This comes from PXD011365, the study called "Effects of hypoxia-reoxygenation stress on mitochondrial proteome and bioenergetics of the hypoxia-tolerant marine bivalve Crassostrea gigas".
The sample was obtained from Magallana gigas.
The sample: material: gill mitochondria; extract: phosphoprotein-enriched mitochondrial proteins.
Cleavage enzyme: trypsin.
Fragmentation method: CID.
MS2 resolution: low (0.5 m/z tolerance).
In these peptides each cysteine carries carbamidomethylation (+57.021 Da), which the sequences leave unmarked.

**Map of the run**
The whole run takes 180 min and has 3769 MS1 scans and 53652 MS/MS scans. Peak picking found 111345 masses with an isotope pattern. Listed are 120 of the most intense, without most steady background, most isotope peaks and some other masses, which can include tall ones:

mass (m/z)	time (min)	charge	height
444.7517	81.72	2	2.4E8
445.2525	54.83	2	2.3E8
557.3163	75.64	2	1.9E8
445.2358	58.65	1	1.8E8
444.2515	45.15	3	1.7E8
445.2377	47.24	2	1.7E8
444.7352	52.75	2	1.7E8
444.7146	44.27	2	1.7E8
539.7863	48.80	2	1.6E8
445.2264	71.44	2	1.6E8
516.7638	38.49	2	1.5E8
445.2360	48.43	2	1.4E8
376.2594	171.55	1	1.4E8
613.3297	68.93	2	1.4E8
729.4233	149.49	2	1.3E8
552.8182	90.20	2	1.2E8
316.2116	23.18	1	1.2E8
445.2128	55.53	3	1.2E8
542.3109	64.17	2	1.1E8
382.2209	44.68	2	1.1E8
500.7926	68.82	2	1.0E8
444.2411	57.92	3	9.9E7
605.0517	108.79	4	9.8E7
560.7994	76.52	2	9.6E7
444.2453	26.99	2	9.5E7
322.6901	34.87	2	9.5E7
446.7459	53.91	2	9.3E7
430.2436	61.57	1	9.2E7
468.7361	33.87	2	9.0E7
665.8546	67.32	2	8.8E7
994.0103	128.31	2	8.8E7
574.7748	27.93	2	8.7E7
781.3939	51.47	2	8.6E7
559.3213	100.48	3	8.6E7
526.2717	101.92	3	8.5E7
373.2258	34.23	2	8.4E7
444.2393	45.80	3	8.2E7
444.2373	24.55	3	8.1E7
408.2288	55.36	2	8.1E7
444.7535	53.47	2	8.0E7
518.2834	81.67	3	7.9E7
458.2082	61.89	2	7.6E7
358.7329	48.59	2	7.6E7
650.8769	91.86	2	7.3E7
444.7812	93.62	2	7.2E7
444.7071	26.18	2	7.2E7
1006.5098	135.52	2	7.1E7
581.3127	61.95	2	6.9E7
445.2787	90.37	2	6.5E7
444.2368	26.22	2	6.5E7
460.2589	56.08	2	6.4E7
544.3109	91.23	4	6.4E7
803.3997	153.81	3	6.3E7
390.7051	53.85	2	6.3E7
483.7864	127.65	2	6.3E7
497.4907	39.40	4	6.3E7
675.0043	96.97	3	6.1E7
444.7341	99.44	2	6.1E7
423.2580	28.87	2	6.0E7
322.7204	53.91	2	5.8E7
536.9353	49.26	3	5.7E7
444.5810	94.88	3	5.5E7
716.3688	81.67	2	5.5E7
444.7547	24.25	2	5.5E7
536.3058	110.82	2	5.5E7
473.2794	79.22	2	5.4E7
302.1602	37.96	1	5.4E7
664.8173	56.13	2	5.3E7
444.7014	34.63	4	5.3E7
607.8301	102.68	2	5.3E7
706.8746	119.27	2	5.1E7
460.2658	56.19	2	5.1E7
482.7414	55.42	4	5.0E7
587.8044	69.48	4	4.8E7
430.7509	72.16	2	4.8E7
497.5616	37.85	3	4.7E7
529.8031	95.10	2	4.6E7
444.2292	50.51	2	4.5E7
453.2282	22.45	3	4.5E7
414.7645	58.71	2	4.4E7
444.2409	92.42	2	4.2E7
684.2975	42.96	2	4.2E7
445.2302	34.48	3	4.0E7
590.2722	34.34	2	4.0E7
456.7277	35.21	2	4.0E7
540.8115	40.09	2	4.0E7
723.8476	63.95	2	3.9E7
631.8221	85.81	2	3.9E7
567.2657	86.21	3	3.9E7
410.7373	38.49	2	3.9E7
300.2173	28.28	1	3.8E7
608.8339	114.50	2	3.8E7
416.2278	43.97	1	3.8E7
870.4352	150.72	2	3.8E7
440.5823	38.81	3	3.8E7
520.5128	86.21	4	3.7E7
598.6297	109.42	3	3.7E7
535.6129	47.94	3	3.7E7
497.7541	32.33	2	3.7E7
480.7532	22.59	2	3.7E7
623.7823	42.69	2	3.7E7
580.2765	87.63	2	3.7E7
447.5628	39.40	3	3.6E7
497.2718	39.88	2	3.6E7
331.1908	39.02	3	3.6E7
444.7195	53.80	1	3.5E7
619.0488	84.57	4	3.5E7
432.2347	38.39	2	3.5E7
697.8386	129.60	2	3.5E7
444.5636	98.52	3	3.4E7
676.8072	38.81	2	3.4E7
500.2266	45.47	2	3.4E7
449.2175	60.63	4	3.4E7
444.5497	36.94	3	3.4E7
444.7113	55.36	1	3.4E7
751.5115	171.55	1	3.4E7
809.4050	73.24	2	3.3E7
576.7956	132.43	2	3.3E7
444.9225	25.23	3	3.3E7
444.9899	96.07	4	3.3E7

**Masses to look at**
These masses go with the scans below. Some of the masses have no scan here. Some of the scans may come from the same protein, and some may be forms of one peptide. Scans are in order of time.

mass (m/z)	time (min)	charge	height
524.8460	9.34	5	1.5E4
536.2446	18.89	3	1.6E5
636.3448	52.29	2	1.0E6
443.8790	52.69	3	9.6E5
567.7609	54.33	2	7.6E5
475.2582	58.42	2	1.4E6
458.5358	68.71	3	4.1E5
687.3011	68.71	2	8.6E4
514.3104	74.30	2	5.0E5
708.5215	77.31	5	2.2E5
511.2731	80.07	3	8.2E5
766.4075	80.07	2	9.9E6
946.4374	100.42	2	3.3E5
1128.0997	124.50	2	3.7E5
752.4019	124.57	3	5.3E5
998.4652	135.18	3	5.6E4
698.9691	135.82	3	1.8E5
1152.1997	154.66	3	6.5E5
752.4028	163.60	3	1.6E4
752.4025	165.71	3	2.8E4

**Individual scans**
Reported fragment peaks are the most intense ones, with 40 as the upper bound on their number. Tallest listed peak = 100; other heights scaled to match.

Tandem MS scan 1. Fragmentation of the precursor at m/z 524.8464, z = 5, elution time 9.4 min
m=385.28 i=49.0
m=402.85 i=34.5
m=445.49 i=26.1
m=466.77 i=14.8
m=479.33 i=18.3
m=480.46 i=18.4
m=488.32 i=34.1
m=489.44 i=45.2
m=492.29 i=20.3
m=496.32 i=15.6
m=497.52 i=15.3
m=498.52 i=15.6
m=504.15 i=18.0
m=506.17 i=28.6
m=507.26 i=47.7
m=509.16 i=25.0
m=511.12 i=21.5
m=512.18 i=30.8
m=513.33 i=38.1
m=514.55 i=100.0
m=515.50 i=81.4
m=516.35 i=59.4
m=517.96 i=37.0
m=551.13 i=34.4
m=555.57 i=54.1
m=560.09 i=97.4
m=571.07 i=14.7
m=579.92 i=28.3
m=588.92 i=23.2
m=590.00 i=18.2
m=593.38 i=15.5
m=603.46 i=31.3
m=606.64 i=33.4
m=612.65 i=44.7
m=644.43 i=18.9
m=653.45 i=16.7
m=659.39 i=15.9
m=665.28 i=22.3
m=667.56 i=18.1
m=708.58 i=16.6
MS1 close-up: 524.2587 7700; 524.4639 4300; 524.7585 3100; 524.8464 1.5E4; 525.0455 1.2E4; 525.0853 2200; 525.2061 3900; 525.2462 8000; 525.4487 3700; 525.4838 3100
Top candidate: IRDDKPDHVEQENSNSNQEHTK
Probability: 90%
Source protein: Fibrinogen C-terminal domain-containing protein (A0A8W8NZ97, Magallana gigas)
Assigned peaks: 514.55 (y4), 644.43 (y11^2), 708.58 (y12^2), 489.44 (b8^2), 603.46 (b10^2), 667.56 (b11^2), 555.57 (b14^3), 496.32 (y4-H2O), 385.28 (y3 or b3)

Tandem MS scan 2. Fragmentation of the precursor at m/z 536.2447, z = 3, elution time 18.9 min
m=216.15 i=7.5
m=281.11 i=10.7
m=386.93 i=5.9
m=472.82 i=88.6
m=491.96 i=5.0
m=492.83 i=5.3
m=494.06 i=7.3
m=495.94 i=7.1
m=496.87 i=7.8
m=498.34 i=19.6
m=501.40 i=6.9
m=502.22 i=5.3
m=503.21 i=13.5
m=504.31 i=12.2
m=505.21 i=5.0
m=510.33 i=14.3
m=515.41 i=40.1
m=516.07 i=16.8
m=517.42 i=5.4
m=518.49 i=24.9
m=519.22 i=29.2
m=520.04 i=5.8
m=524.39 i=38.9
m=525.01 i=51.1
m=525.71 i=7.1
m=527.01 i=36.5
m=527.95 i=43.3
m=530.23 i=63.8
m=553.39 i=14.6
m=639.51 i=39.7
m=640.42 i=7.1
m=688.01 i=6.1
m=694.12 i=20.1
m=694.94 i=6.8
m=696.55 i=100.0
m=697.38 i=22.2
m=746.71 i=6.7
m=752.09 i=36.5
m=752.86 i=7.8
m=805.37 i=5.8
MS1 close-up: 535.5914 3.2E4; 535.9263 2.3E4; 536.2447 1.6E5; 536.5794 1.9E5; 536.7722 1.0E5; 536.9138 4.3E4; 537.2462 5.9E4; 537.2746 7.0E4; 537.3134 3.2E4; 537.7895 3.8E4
Top candidate: NTNGDLCVSDNNKR
Probability: 90%
Source protein: Tripartite motif-containing protein 2 (A0A8W8IP79, Magallana gigas)
Assigned peaks: 496.87 (y8^2), 553.39 (y9^2), 639.51 (y11^2), 696.55 (y12^2), 498.34 (y13^3), 216.15 (b2)

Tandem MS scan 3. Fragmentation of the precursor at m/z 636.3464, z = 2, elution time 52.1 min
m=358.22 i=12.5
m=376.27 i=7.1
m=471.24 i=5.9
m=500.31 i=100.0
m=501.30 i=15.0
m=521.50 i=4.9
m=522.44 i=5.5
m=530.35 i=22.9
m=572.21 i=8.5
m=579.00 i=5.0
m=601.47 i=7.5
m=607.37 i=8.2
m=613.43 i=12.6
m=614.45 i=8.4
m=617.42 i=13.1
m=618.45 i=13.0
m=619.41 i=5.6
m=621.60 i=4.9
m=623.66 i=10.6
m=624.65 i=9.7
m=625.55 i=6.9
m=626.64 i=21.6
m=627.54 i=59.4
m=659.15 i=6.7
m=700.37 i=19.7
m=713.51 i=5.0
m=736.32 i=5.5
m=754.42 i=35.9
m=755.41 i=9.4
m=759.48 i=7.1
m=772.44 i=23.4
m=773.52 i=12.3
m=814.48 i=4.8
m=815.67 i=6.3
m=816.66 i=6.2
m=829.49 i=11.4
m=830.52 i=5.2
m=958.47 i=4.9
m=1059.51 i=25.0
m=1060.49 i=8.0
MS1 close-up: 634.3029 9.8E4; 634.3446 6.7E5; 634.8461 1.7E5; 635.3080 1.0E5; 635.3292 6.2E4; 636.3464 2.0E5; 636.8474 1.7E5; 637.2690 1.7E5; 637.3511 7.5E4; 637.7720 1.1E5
Top candidate: VITEESIPGAQK
Probability: 99%
Source protein: Carnitinyl-CoA dehydratase (A0A8W8NFF3, Magallana gigas)
Assigned peaks: 500.31 (y5), 613.43 (y6), 700.37 (y7), 829.49 (y8), 958.47 (y9), 1059.51 (y10), 530.35 (y10^2), 572.21 (b5), 772.44 (b7), 754.42 (b7-H2O), 627.54 (precursor-H2O^2), 501.30 (y5 iso1), 755.41 (b7-H2O iso1), 773.52 (b7 iso1), 830.52 (y8 iso1), 1060.49 (y10 iso1)

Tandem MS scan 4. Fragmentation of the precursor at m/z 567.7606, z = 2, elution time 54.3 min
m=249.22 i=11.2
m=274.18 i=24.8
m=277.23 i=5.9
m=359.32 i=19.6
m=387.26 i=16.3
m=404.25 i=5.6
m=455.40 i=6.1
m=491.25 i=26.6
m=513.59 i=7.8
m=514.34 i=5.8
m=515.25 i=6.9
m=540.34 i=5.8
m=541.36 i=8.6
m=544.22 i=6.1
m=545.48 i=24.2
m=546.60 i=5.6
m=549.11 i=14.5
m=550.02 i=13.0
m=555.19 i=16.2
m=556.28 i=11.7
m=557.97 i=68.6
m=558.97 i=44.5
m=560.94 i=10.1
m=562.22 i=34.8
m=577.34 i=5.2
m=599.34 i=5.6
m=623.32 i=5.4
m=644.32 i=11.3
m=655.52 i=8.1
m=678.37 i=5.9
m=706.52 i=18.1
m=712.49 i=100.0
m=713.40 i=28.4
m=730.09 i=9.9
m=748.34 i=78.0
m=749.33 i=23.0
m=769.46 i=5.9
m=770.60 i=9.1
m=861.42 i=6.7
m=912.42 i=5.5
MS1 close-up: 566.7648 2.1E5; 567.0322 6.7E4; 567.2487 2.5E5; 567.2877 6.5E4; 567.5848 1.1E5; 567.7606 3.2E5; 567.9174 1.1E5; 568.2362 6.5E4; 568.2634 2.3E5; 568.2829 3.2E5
Top candidate: TGDIWASNDR
Probability: 99%
Source protein: Tripartite motif-containing protein 2 (A0A8W8IP79, Magallana gigas)
Assigned peaks: 404.25 (y3), 491.25 (y4), 562.22 (y5), 748.34 (y6), 861.42 (y7), 274.18 (b3), 387.26 (b4), 644.32 (b6), 544.22 (y5-H2O), 555.19 (b5-H2O), 749.33 (y6 iso1)

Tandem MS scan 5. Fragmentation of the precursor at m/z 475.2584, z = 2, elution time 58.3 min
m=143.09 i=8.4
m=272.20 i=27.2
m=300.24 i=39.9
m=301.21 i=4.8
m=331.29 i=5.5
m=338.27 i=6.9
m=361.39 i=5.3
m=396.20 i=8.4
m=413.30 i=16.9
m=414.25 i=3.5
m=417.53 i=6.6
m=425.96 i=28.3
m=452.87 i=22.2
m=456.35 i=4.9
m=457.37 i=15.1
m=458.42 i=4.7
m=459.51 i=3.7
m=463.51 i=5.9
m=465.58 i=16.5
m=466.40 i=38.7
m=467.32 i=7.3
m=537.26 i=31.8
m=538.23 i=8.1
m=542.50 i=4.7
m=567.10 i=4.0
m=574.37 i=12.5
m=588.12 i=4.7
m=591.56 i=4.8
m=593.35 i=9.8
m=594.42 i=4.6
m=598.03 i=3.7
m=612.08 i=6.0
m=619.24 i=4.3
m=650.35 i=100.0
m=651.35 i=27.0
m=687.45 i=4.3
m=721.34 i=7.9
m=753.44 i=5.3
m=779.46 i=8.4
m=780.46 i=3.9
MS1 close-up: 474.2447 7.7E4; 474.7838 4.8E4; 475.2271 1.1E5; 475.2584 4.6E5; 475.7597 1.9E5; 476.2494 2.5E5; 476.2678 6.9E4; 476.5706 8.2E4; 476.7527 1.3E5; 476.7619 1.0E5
Top candidate: no confident match

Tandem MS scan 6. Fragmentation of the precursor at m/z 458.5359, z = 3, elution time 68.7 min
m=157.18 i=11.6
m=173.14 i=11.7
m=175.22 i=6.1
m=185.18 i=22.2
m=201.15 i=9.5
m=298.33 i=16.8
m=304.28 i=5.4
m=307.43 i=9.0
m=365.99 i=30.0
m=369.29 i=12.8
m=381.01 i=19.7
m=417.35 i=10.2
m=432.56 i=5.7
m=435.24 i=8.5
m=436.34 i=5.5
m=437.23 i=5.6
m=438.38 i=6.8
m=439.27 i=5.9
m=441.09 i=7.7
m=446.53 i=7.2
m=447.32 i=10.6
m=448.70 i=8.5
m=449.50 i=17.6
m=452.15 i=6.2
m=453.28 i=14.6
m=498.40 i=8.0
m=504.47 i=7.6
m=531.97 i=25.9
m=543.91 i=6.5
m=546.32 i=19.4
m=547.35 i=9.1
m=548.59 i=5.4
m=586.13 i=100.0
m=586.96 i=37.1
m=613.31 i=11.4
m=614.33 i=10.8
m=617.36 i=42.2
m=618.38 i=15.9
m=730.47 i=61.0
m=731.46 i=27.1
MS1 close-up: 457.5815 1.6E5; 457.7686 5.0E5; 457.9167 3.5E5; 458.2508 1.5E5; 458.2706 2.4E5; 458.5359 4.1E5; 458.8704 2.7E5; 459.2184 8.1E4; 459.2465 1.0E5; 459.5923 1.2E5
Top candidate: THFVEFCYDR
Probability: 90%
Source protein: Tripartite motif-containing protein 2 (A0A8W8IP79, Magallana gigas)
Assigned peaks: 175.22 (y1), 453.28 (y3), 613.31 (y4), 381.01 (y5^2), 157.18 (y1-H2O), 435.24 (y3-H2O), 307.43 (y4^2 or b5^2)

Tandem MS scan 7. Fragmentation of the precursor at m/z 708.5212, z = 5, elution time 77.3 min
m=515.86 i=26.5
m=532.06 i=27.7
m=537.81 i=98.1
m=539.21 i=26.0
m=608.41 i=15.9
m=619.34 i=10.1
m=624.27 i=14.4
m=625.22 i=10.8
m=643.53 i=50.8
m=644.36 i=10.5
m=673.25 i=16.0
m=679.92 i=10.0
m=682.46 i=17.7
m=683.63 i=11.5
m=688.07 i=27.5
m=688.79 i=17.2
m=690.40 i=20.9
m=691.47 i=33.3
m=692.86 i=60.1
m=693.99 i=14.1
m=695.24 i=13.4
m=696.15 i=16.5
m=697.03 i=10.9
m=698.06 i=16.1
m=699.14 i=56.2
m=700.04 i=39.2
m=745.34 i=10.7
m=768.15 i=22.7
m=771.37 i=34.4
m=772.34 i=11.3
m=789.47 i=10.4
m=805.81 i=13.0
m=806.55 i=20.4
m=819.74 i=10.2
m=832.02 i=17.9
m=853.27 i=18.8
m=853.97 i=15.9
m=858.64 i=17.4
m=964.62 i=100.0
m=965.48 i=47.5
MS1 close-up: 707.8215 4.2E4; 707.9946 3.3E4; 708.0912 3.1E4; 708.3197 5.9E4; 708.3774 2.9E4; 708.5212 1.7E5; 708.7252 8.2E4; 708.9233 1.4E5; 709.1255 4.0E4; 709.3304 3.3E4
Top candidate: none found

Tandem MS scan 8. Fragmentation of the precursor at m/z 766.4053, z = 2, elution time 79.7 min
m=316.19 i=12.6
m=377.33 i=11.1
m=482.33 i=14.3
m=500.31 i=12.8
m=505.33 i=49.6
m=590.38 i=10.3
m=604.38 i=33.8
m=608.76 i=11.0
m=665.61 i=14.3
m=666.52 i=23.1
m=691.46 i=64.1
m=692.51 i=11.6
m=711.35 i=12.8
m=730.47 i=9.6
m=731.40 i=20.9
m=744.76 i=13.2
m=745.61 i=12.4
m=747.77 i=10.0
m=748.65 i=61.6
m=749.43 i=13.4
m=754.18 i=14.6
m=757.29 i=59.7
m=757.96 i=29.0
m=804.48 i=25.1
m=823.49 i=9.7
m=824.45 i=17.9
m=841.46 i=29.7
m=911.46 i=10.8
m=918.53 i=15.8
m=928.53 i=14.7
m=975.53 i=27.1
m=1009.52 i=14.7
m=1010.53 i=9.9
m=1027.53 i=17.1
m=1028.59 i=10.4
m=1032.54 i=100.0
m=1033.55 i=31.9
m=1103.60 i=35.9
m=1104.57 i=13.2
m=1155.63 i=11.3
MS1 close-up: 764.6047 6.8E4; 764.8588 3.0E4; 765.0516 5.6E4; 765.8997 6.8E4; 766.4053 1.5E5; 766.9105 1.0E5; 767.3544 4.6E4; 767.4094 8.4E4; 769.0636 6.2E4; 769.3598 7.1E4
Top candidate: SIDLAGGNLSVQTTR
Probability: 99%
Source protein: Cytochrome b-c1 complex subunit 2, mitochondrial (A0A8W8MH45, Magallana gigas)
Assigned peaks: 377.33 (y3), 505.33 (y4), 604.38 (y5), 691.46 (y6), 804.48 (y7), 918.53 (y8), 975.53 (y9), 1032.54 (y10), 1103.60 (y11), 666.52 (y13^2), 316.19 (b3), 500.31 (b5), 841.46 (b9), 928.53 (b10), 1027.53 (b11), 1155.63 (b12), 482.33 (b5-H2O), 711.35 (b8-NH3), 823.49 (b9-H2O), 824.45 (b9-NH3), 911.46 (b10-NH3), 1009.52 (b11-H2O), 757.29 (precursor-H2O^2), 692.51 (y6 iso1), 1028.59 (b11 iso1), 1033.55 (y10 iso1), 1104.57 (y11 iso1)

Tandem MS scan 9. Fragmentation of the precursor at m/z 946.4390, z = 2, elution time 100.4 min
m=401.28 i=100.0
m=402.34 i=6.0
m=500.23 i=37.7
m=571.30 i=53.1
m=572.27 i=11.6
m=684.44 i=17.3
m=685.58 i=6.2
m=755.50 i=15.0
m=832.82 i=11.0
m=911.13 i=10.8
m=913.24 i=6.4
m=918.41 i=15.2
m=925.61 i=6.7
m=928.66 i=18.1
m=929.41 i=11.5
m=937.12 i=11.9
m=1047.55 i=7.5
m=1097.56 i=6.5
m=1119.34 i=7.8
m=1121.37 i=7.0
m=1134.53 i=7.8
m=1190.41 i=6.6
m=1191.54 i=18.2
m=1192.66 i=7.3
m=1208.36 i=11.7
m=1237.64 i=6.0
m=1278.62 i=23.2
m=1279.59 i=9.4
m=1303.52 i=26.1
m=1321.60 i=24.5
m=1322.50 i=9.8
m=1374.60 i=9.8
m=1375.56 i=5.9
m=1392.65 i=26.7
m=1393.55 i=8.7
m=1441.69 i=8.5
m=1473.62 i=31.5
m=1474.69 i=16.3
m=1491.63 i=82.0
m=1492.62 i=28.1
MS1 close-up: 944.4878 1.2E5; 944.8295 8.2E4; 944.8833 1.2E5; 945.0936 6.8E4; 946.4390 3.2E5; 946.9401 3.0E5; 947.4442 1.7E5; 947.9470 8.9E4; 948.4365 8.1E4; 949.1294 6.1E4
Top candidate: TSFDYSGSEYAIAVPER
Probability: 99%
Source protein: Cytochrome b-c1 complex subunit 2, mitochondrial (A0A8W8MH45, Magallana gigas)
Assigned peaks: 401.28 (y3), 500.23 (y4), 571.30 (y5), 684.44 (y6), 755.50 (y7), 918.41 (y8), 1047.55 (y9), 1134.53 (y10), 1191.54 (y11), 1278.62 (y12), 1441.69 (y13), 1208.36 (b11), 1321.60 (b12), 1392.65 (b13), 1491.63 (b14), 1119.34 (b10-H2O), 1190.41 (b11-H2O), 1303.52 (b12-H2O), 1374.60 (b13-H2O), 1473.62 (b14-H2O), 402.34 (y3 iso1), 572.27 (y5 iso1), 685.58 (y6 iso1), 1192.66 (y11 iso1), 1279.59 (y12 iso1), 1322.50 (b12 iso1), 1375.56 (b13-H2O iso1), 1393.55 (b13 iso1), 1474.69 (b14-H2O iso1), 1492.62 (b14 iso1)

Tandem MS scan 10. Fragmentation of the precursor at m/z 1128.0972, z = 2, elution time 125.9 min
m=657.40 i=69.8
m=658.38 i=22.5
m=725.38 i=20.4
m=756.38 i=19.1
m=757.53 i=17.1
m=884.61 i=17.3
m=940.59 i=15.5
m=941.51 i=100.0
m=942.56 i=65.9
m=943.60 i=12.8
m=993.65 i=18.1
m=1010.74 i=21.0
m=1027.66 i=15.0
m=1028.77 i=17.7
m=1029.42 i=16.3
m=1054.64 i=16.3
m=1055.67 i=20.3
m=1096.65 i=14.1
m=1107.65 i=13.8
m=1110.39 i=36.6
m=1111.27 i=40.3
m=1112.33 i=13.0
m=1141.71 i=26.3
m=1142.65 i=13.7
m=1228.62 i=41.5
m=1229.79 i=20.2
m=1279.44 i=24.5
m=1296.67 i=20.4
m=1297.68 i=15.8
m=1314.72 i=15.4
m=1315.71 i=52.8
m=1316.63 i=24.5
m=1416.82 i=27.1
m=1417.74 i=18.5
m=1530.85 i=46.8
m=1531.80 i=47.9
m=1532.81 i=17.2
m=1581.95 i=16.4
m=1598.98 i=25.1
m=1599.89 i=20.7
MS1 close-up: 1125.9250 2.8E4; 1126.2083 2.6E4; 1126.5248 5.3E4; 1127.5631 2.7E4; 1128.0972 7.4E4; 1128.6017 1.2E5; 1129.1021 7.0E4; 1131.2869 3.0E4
Top candidate: VVALDNINTSSSIGQVSFYIK
Probability: 99%
Source protein: Cytochrome b-c1 complex subunit 2, mitochondrial (A0A8W8MH45, Magallana gigas)
Assigned peaks: 657.40 (y5), 756.38 (y6), 884.61 (y7), 941.51 (y8), 1054.64 (y9), 1141.71 (y10), 1228.62 (y11), 1315.71 (y12), 1416.82 (y13), 1530.85 (y14), 993.65 (y18^2), 725.38 (b7), 940.59 (b9), 1027.66 (b10), 1314.72 (b13), 1598.98 (b16), 1096.65 (b11-H2O), 1296.67 (b13-H2O), 1581.95 (b16-NH3), 658.38 (y5 iso1), 942.56 (y8 iso1), 1142.65 (y10 iso1), 1229.79 (y11 iso1), 1297.68 (b13-H2O iso1), 1316.63 (y12 iso1), 1417.74 (y13 iso1), 1531.80 (y14 iso1), 1599.89 (b16 iso1)

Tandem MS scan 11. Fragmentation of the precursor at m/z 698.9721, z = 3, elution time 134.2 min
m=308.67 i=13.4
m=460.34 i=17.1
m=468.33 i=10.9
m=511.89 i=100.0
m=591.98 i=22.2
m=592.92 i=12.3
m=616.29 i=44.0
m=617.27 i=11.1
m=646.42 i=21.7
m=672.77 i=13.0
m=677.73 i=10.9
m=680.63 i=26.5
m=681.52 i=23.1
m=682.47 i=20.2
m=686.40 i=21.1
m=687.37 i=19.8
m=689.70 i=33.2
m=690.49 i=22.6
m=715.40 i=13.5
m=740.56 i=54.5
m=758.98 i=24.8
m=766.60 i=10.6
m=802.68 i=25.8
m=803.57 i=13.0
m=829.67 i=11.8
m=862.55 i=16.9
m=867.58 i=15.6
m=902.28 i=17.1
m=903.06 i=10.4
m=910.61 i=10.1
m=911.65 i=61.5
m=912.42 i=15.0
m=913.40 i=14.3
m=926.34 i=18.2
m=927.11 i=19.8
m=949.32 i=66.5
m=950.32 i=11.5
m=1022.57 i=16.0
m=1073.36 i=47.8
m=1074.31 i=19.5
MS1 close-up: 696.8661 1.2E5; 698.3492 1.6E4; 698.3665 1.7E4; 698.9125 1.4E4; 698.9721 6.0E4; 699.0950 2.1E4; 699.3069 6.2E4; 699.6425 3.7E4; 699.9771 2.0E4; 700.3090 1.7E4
Top candidate: not identified

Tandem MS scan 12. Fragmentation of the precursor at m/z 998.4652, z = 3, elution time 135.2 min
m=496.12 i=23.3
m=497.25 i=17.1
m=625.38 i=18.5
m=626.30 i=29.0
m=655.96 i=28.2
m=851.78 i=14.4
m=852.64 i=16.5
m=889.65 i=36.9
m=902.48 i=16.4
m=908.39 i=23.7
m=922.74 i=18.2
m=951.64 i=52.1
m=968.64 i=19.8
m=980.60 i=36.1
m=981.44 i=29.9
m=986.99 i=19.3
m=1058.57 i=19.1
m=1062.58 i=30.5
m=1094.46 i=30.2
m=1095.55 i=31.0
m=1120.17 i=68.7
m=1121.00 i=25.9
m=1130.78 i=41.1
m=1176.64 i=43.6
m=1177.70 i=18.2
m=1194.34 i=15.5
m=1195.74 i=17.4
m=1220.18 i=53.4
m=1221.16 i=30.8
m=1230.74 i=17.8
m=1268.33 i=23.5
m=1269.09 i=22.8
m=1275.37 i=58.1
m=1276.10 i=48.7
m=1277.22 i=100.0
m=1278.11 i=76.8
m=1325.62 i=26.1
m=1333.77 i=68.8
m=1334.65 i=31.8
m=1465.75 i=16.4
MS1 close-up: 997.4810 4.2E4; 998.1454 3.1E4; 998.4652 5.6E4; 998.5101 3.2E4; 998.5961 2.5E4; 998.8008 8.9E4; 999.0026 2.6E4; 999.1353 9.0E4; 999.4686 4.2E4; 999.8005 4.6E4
Top candidate: [Acetyl]-VSVINSIDTSHEDMIHDAQLDYYGTK
Probability: 90%
Source protein: Protein SEC13 homolog (CGI_10012685, K1R2G9, Magallana gigas)
Assigned peaks: 655.96 (y11^2), 1062.58 (y18^2), 1120.17 (y19^2), 1176.64 (y20^2), 1220.18 (y21^2), 1277.22 (y22^2), 851.78 (y22^3), 1333.77 (y23^2), 889.65 (y23^3), 922.74 (y24^3), 951.64 (y25^3), 1195.74 (b11), 1268.33 (y22-H2O^2), 625.38 (b6-NH3), 968.64 (y16^2 or b17^2), 1058.57 (y9 or b10)

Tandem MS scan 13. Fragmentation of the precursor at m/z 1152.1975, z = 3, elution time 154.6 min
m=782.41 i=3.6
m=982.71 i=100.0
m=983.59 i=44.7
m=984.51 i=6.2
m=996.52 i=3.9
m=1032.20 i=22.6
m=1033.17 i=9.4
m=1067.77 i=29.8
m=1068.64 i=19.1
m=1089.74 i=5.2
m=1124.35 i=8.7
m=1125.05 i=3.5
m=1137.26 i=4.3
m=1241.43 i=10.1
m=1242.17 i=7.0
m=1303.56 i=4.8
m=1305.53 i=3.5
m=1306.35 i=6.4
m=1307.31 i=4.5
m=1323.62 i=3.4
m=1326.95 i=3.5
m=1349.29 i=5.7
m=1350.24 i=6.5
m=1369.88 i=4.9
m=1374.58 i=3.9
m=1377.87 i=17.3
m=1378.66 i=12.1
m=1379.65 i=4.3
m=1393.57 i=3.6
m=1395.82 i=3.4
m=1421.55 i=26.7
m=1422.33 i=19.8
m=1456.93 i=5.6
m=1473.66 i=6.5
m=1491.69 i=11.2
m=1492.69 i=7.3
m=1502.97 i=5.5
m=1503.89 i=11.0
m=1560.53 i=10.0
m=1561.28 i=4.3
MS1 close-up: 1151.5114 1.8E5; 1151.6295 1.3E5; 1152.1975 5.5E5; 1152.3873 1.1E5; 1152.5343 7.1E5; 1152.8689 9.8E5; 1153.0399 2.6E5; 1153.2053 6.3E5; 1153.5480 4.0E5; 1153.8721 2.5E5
Top candidate: TSFDYSGSEYAIAVPEREEVDIVDMEDIFK
Probability: 99%
Source protein: Cytochrome b-c1 complex subunit 2, mitochondrial (A0A8W8MH45, Magallana gigas)
Assigned peaks: 782.41 (y6), 996.52 (y8), 1323.62 (y11), 982.71 (y16^2), 1032.20 (y17^2), 1067.77 (y18^2), 1124.35 (y19^2), 1241.43 (y21^2), 1349.29 (y23^2), 1377.87 (y24^2), 1421.55 (y25^2), 1502.97 (y26^2), 1560.53 (y27^2), 1137.26 (b10), 1491.69 (b14), 1303.56 (b12-H2O), 1374.58 (b13-H2O), 1473.66 (b14-H2O), 1492.69 (b14 iso1)

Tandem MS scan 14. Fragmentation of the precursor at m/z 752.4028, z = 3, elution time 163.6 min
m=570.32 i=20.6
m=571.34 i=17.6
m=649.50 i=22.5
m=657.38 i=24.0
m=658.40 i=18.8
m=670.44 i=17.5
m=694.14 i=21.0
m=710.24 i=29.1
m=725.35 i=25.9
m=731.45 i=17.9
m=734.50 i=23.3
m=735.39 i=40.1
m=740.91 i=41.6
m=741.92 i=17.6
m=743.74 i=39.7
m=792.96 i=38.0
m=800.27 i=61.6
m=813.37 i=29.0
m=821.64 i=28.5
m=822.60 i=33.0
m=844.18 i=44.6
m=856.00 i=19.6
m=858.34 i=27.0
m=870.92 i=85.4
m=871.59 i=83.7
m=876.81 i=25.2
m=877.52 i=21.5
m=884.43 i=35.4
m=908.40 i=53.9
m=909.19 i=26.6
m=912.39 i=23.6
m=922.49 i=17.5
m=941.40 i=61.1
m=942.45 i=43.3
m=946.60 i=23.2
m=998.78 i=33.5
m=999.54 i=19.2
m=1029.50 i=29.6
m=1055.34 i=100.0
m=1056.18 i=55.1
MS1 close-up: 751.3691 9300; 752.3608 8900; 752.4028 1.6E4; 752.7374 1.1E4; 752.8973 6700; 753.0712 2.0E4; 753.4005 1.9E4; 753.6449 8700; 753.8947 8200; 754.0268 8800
The same neutral mass as scan 10, at another charge, but 38 min later. Recurring here: scan 10's b7, y5, y7 and y8.
Top candidate: VVALDNINTSSSIGQVSFYIK
Probability: 90%
Source protein: Cytochrome b-c1 complex subunit 2, mitochondrial (A0A8W8MH45, Magallana gigas)
Assigned peaks: 570.32 (y4), 657.38 (y5), 884.43 (y7), 941.40 (y8), 822.60 (y15^2), 1029.50 (y19^2), 725.35 (b7), 800.27 (b16^2), 998.78 (b19^2), 1055.34 (b20^2), 922.49 (b9-H2O), 942.45 (y8 iso1)

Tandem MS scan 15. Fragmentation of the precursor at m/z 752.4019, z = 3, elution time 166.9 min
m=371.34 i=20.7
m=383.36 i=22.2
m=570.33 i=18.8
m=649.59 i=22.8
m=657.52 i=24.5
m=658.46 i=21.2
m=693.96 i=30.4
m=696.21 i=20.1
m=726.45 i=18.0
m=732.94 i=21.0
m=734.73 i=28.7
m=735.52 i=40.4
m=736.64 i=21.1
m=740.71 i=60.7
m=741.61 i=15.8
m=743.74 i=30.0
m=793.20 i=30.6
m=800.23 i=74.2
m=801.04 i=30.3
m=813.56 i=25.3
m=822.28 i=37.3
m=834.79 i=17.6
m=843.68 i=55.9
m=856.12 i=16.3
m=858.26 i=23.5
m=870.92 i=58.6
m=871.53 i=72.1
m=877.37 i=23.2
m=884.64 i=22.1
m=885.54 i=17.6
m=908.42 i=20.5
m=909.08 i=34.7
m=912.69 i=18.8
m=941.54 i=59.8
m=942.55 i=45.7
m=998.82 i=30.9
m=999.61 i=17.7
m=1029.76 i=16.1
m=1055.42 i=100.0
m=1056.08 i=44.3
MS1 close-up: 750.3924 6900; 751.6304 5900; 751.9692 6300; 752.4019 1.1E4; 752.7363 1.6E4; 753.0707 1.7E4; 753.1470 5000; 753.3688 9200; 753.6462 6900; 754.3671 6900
Same precursor as scan 14, but 3 min later. Shared peaks include that scan's b16^2, b19^2, b20^2, y4, y5, y7 and y8.
Top candidate: VVALDNINTSSSIGQVSFYIK
Probability: 90%
Source protein: Cytochrome b-c1 complex subunit 2, mitochondrial (A0A8W8MH45, Magallana gigas)
Assigned peaks: 570.33 (y4), 657.52 (y5), 884.64 (y7), 941.54 (y8), 383.36 (b4), 800.23 (b16^2), 843.68 (b17^2), 998.82 (b19^2), 1055.42 (b20^2), 813.56 (y15-H2O^2), 834.79 (b17-H2O^2), 912.69 (a9), 942.55 (y8 iso1)

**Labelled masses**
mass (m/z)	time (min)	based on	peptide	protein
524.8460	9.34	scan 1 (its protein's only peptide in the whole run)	IRDDKPDHVEQENSNSNQEHTK	Fibrinogen C-terminal domain-containing protein (A0A8W8NZ97) (rests on one peptide)
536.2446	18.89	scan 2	NTNGDLCVSDNNKR	Tripartite motif-containing protein 2 (A0A8W8IP79)
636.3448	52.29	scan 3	VITEESIPGAQK	Carnitinyl-CoA dehydratase (A0A8W8NFF3)
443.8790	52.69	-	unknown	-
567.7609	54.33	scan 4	TGDIWASNDR	Tripartite motif-containing protein 2 (A0A8W8IP79)
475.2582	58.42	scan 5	unknown	-
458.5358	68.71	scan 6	THFVEFCYDR	Tripartite motif-containing protein 2 (A0A8W8IP79)
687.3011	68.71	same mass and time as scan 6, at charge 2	THFVEFCYDR	Tripartite motif-containing protein 2 (A0A8W8IP79)
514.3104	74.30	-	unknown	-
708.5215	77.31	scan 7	unknown	-
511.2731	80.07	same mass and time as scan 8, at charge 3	SIDLAGGNLSVQTTR	Cytochrome b-c1 complex subunit 2, mitochondrial (A0A8W8MH45)
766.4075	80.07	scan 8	SIDLAGGNLSVQTTR	Cytochrome b-c1 complex subunit 2, mitochondrial (A0A8W8MH45)
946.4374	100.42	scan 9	TSFDYSGSEYAIAVPER	Cytochrome b-c1 complex subunit 2, mitochondrial (A0A8W8MH45)
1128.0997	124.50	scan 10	VVALDNINTSSSIGQVSFYIK	Cytochrome b-c1 complex subunit 2, mitochondrial (A0A8W8MH45)
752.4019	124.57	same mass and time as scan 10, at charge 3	VVALDNINTSSSIGQVSFYIK	Cytochrome b-c1 complex subunit 2, mitochondrial (A0A8W8MH45)
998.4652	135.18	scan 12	[Acetyl]-VSVINSIDTSHEDMIHDAQLDYYGTK	Protein SEC13 homolog (K1R2G9)
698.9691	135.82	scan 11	unknown	-
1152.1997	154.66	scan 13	TSFDYSGSEYAIAVPEREEVDIVDMEDIFK	Cytochrome b-c1 complex subunit 2, mitochondrial (A0A8W8MH45)
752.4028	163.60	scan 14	VVALDNINTSSSIGQVSFYIK	Cytochrome b-c1 complex subunit 2, mitochondrial (A0A8W8MH45)
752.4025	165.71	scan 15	VVALDNINTSSSIGQVSFYIK	Cytochrome b-c1 complex subunit 2, mitochondrial (A0A8W8MH45)

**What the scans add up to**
- Scans 2, 4 and 6: 3 peptides of Tripartite motif-containing protein 2 (A0A8W8IP79, Magallana gigas). These scans cover residues 57-66, 163-172 and 294-307 of its 422 residues.
- Scans 8, 9, 10, 13, 14 and 15: 4 peptides of Cytochrome b-c1 complex subunit 2, mitochondrial (A0A8W8MH45, Magallana gigas). These scans cover residues 41-61, 97-111 and 253-282 of its 484 residues.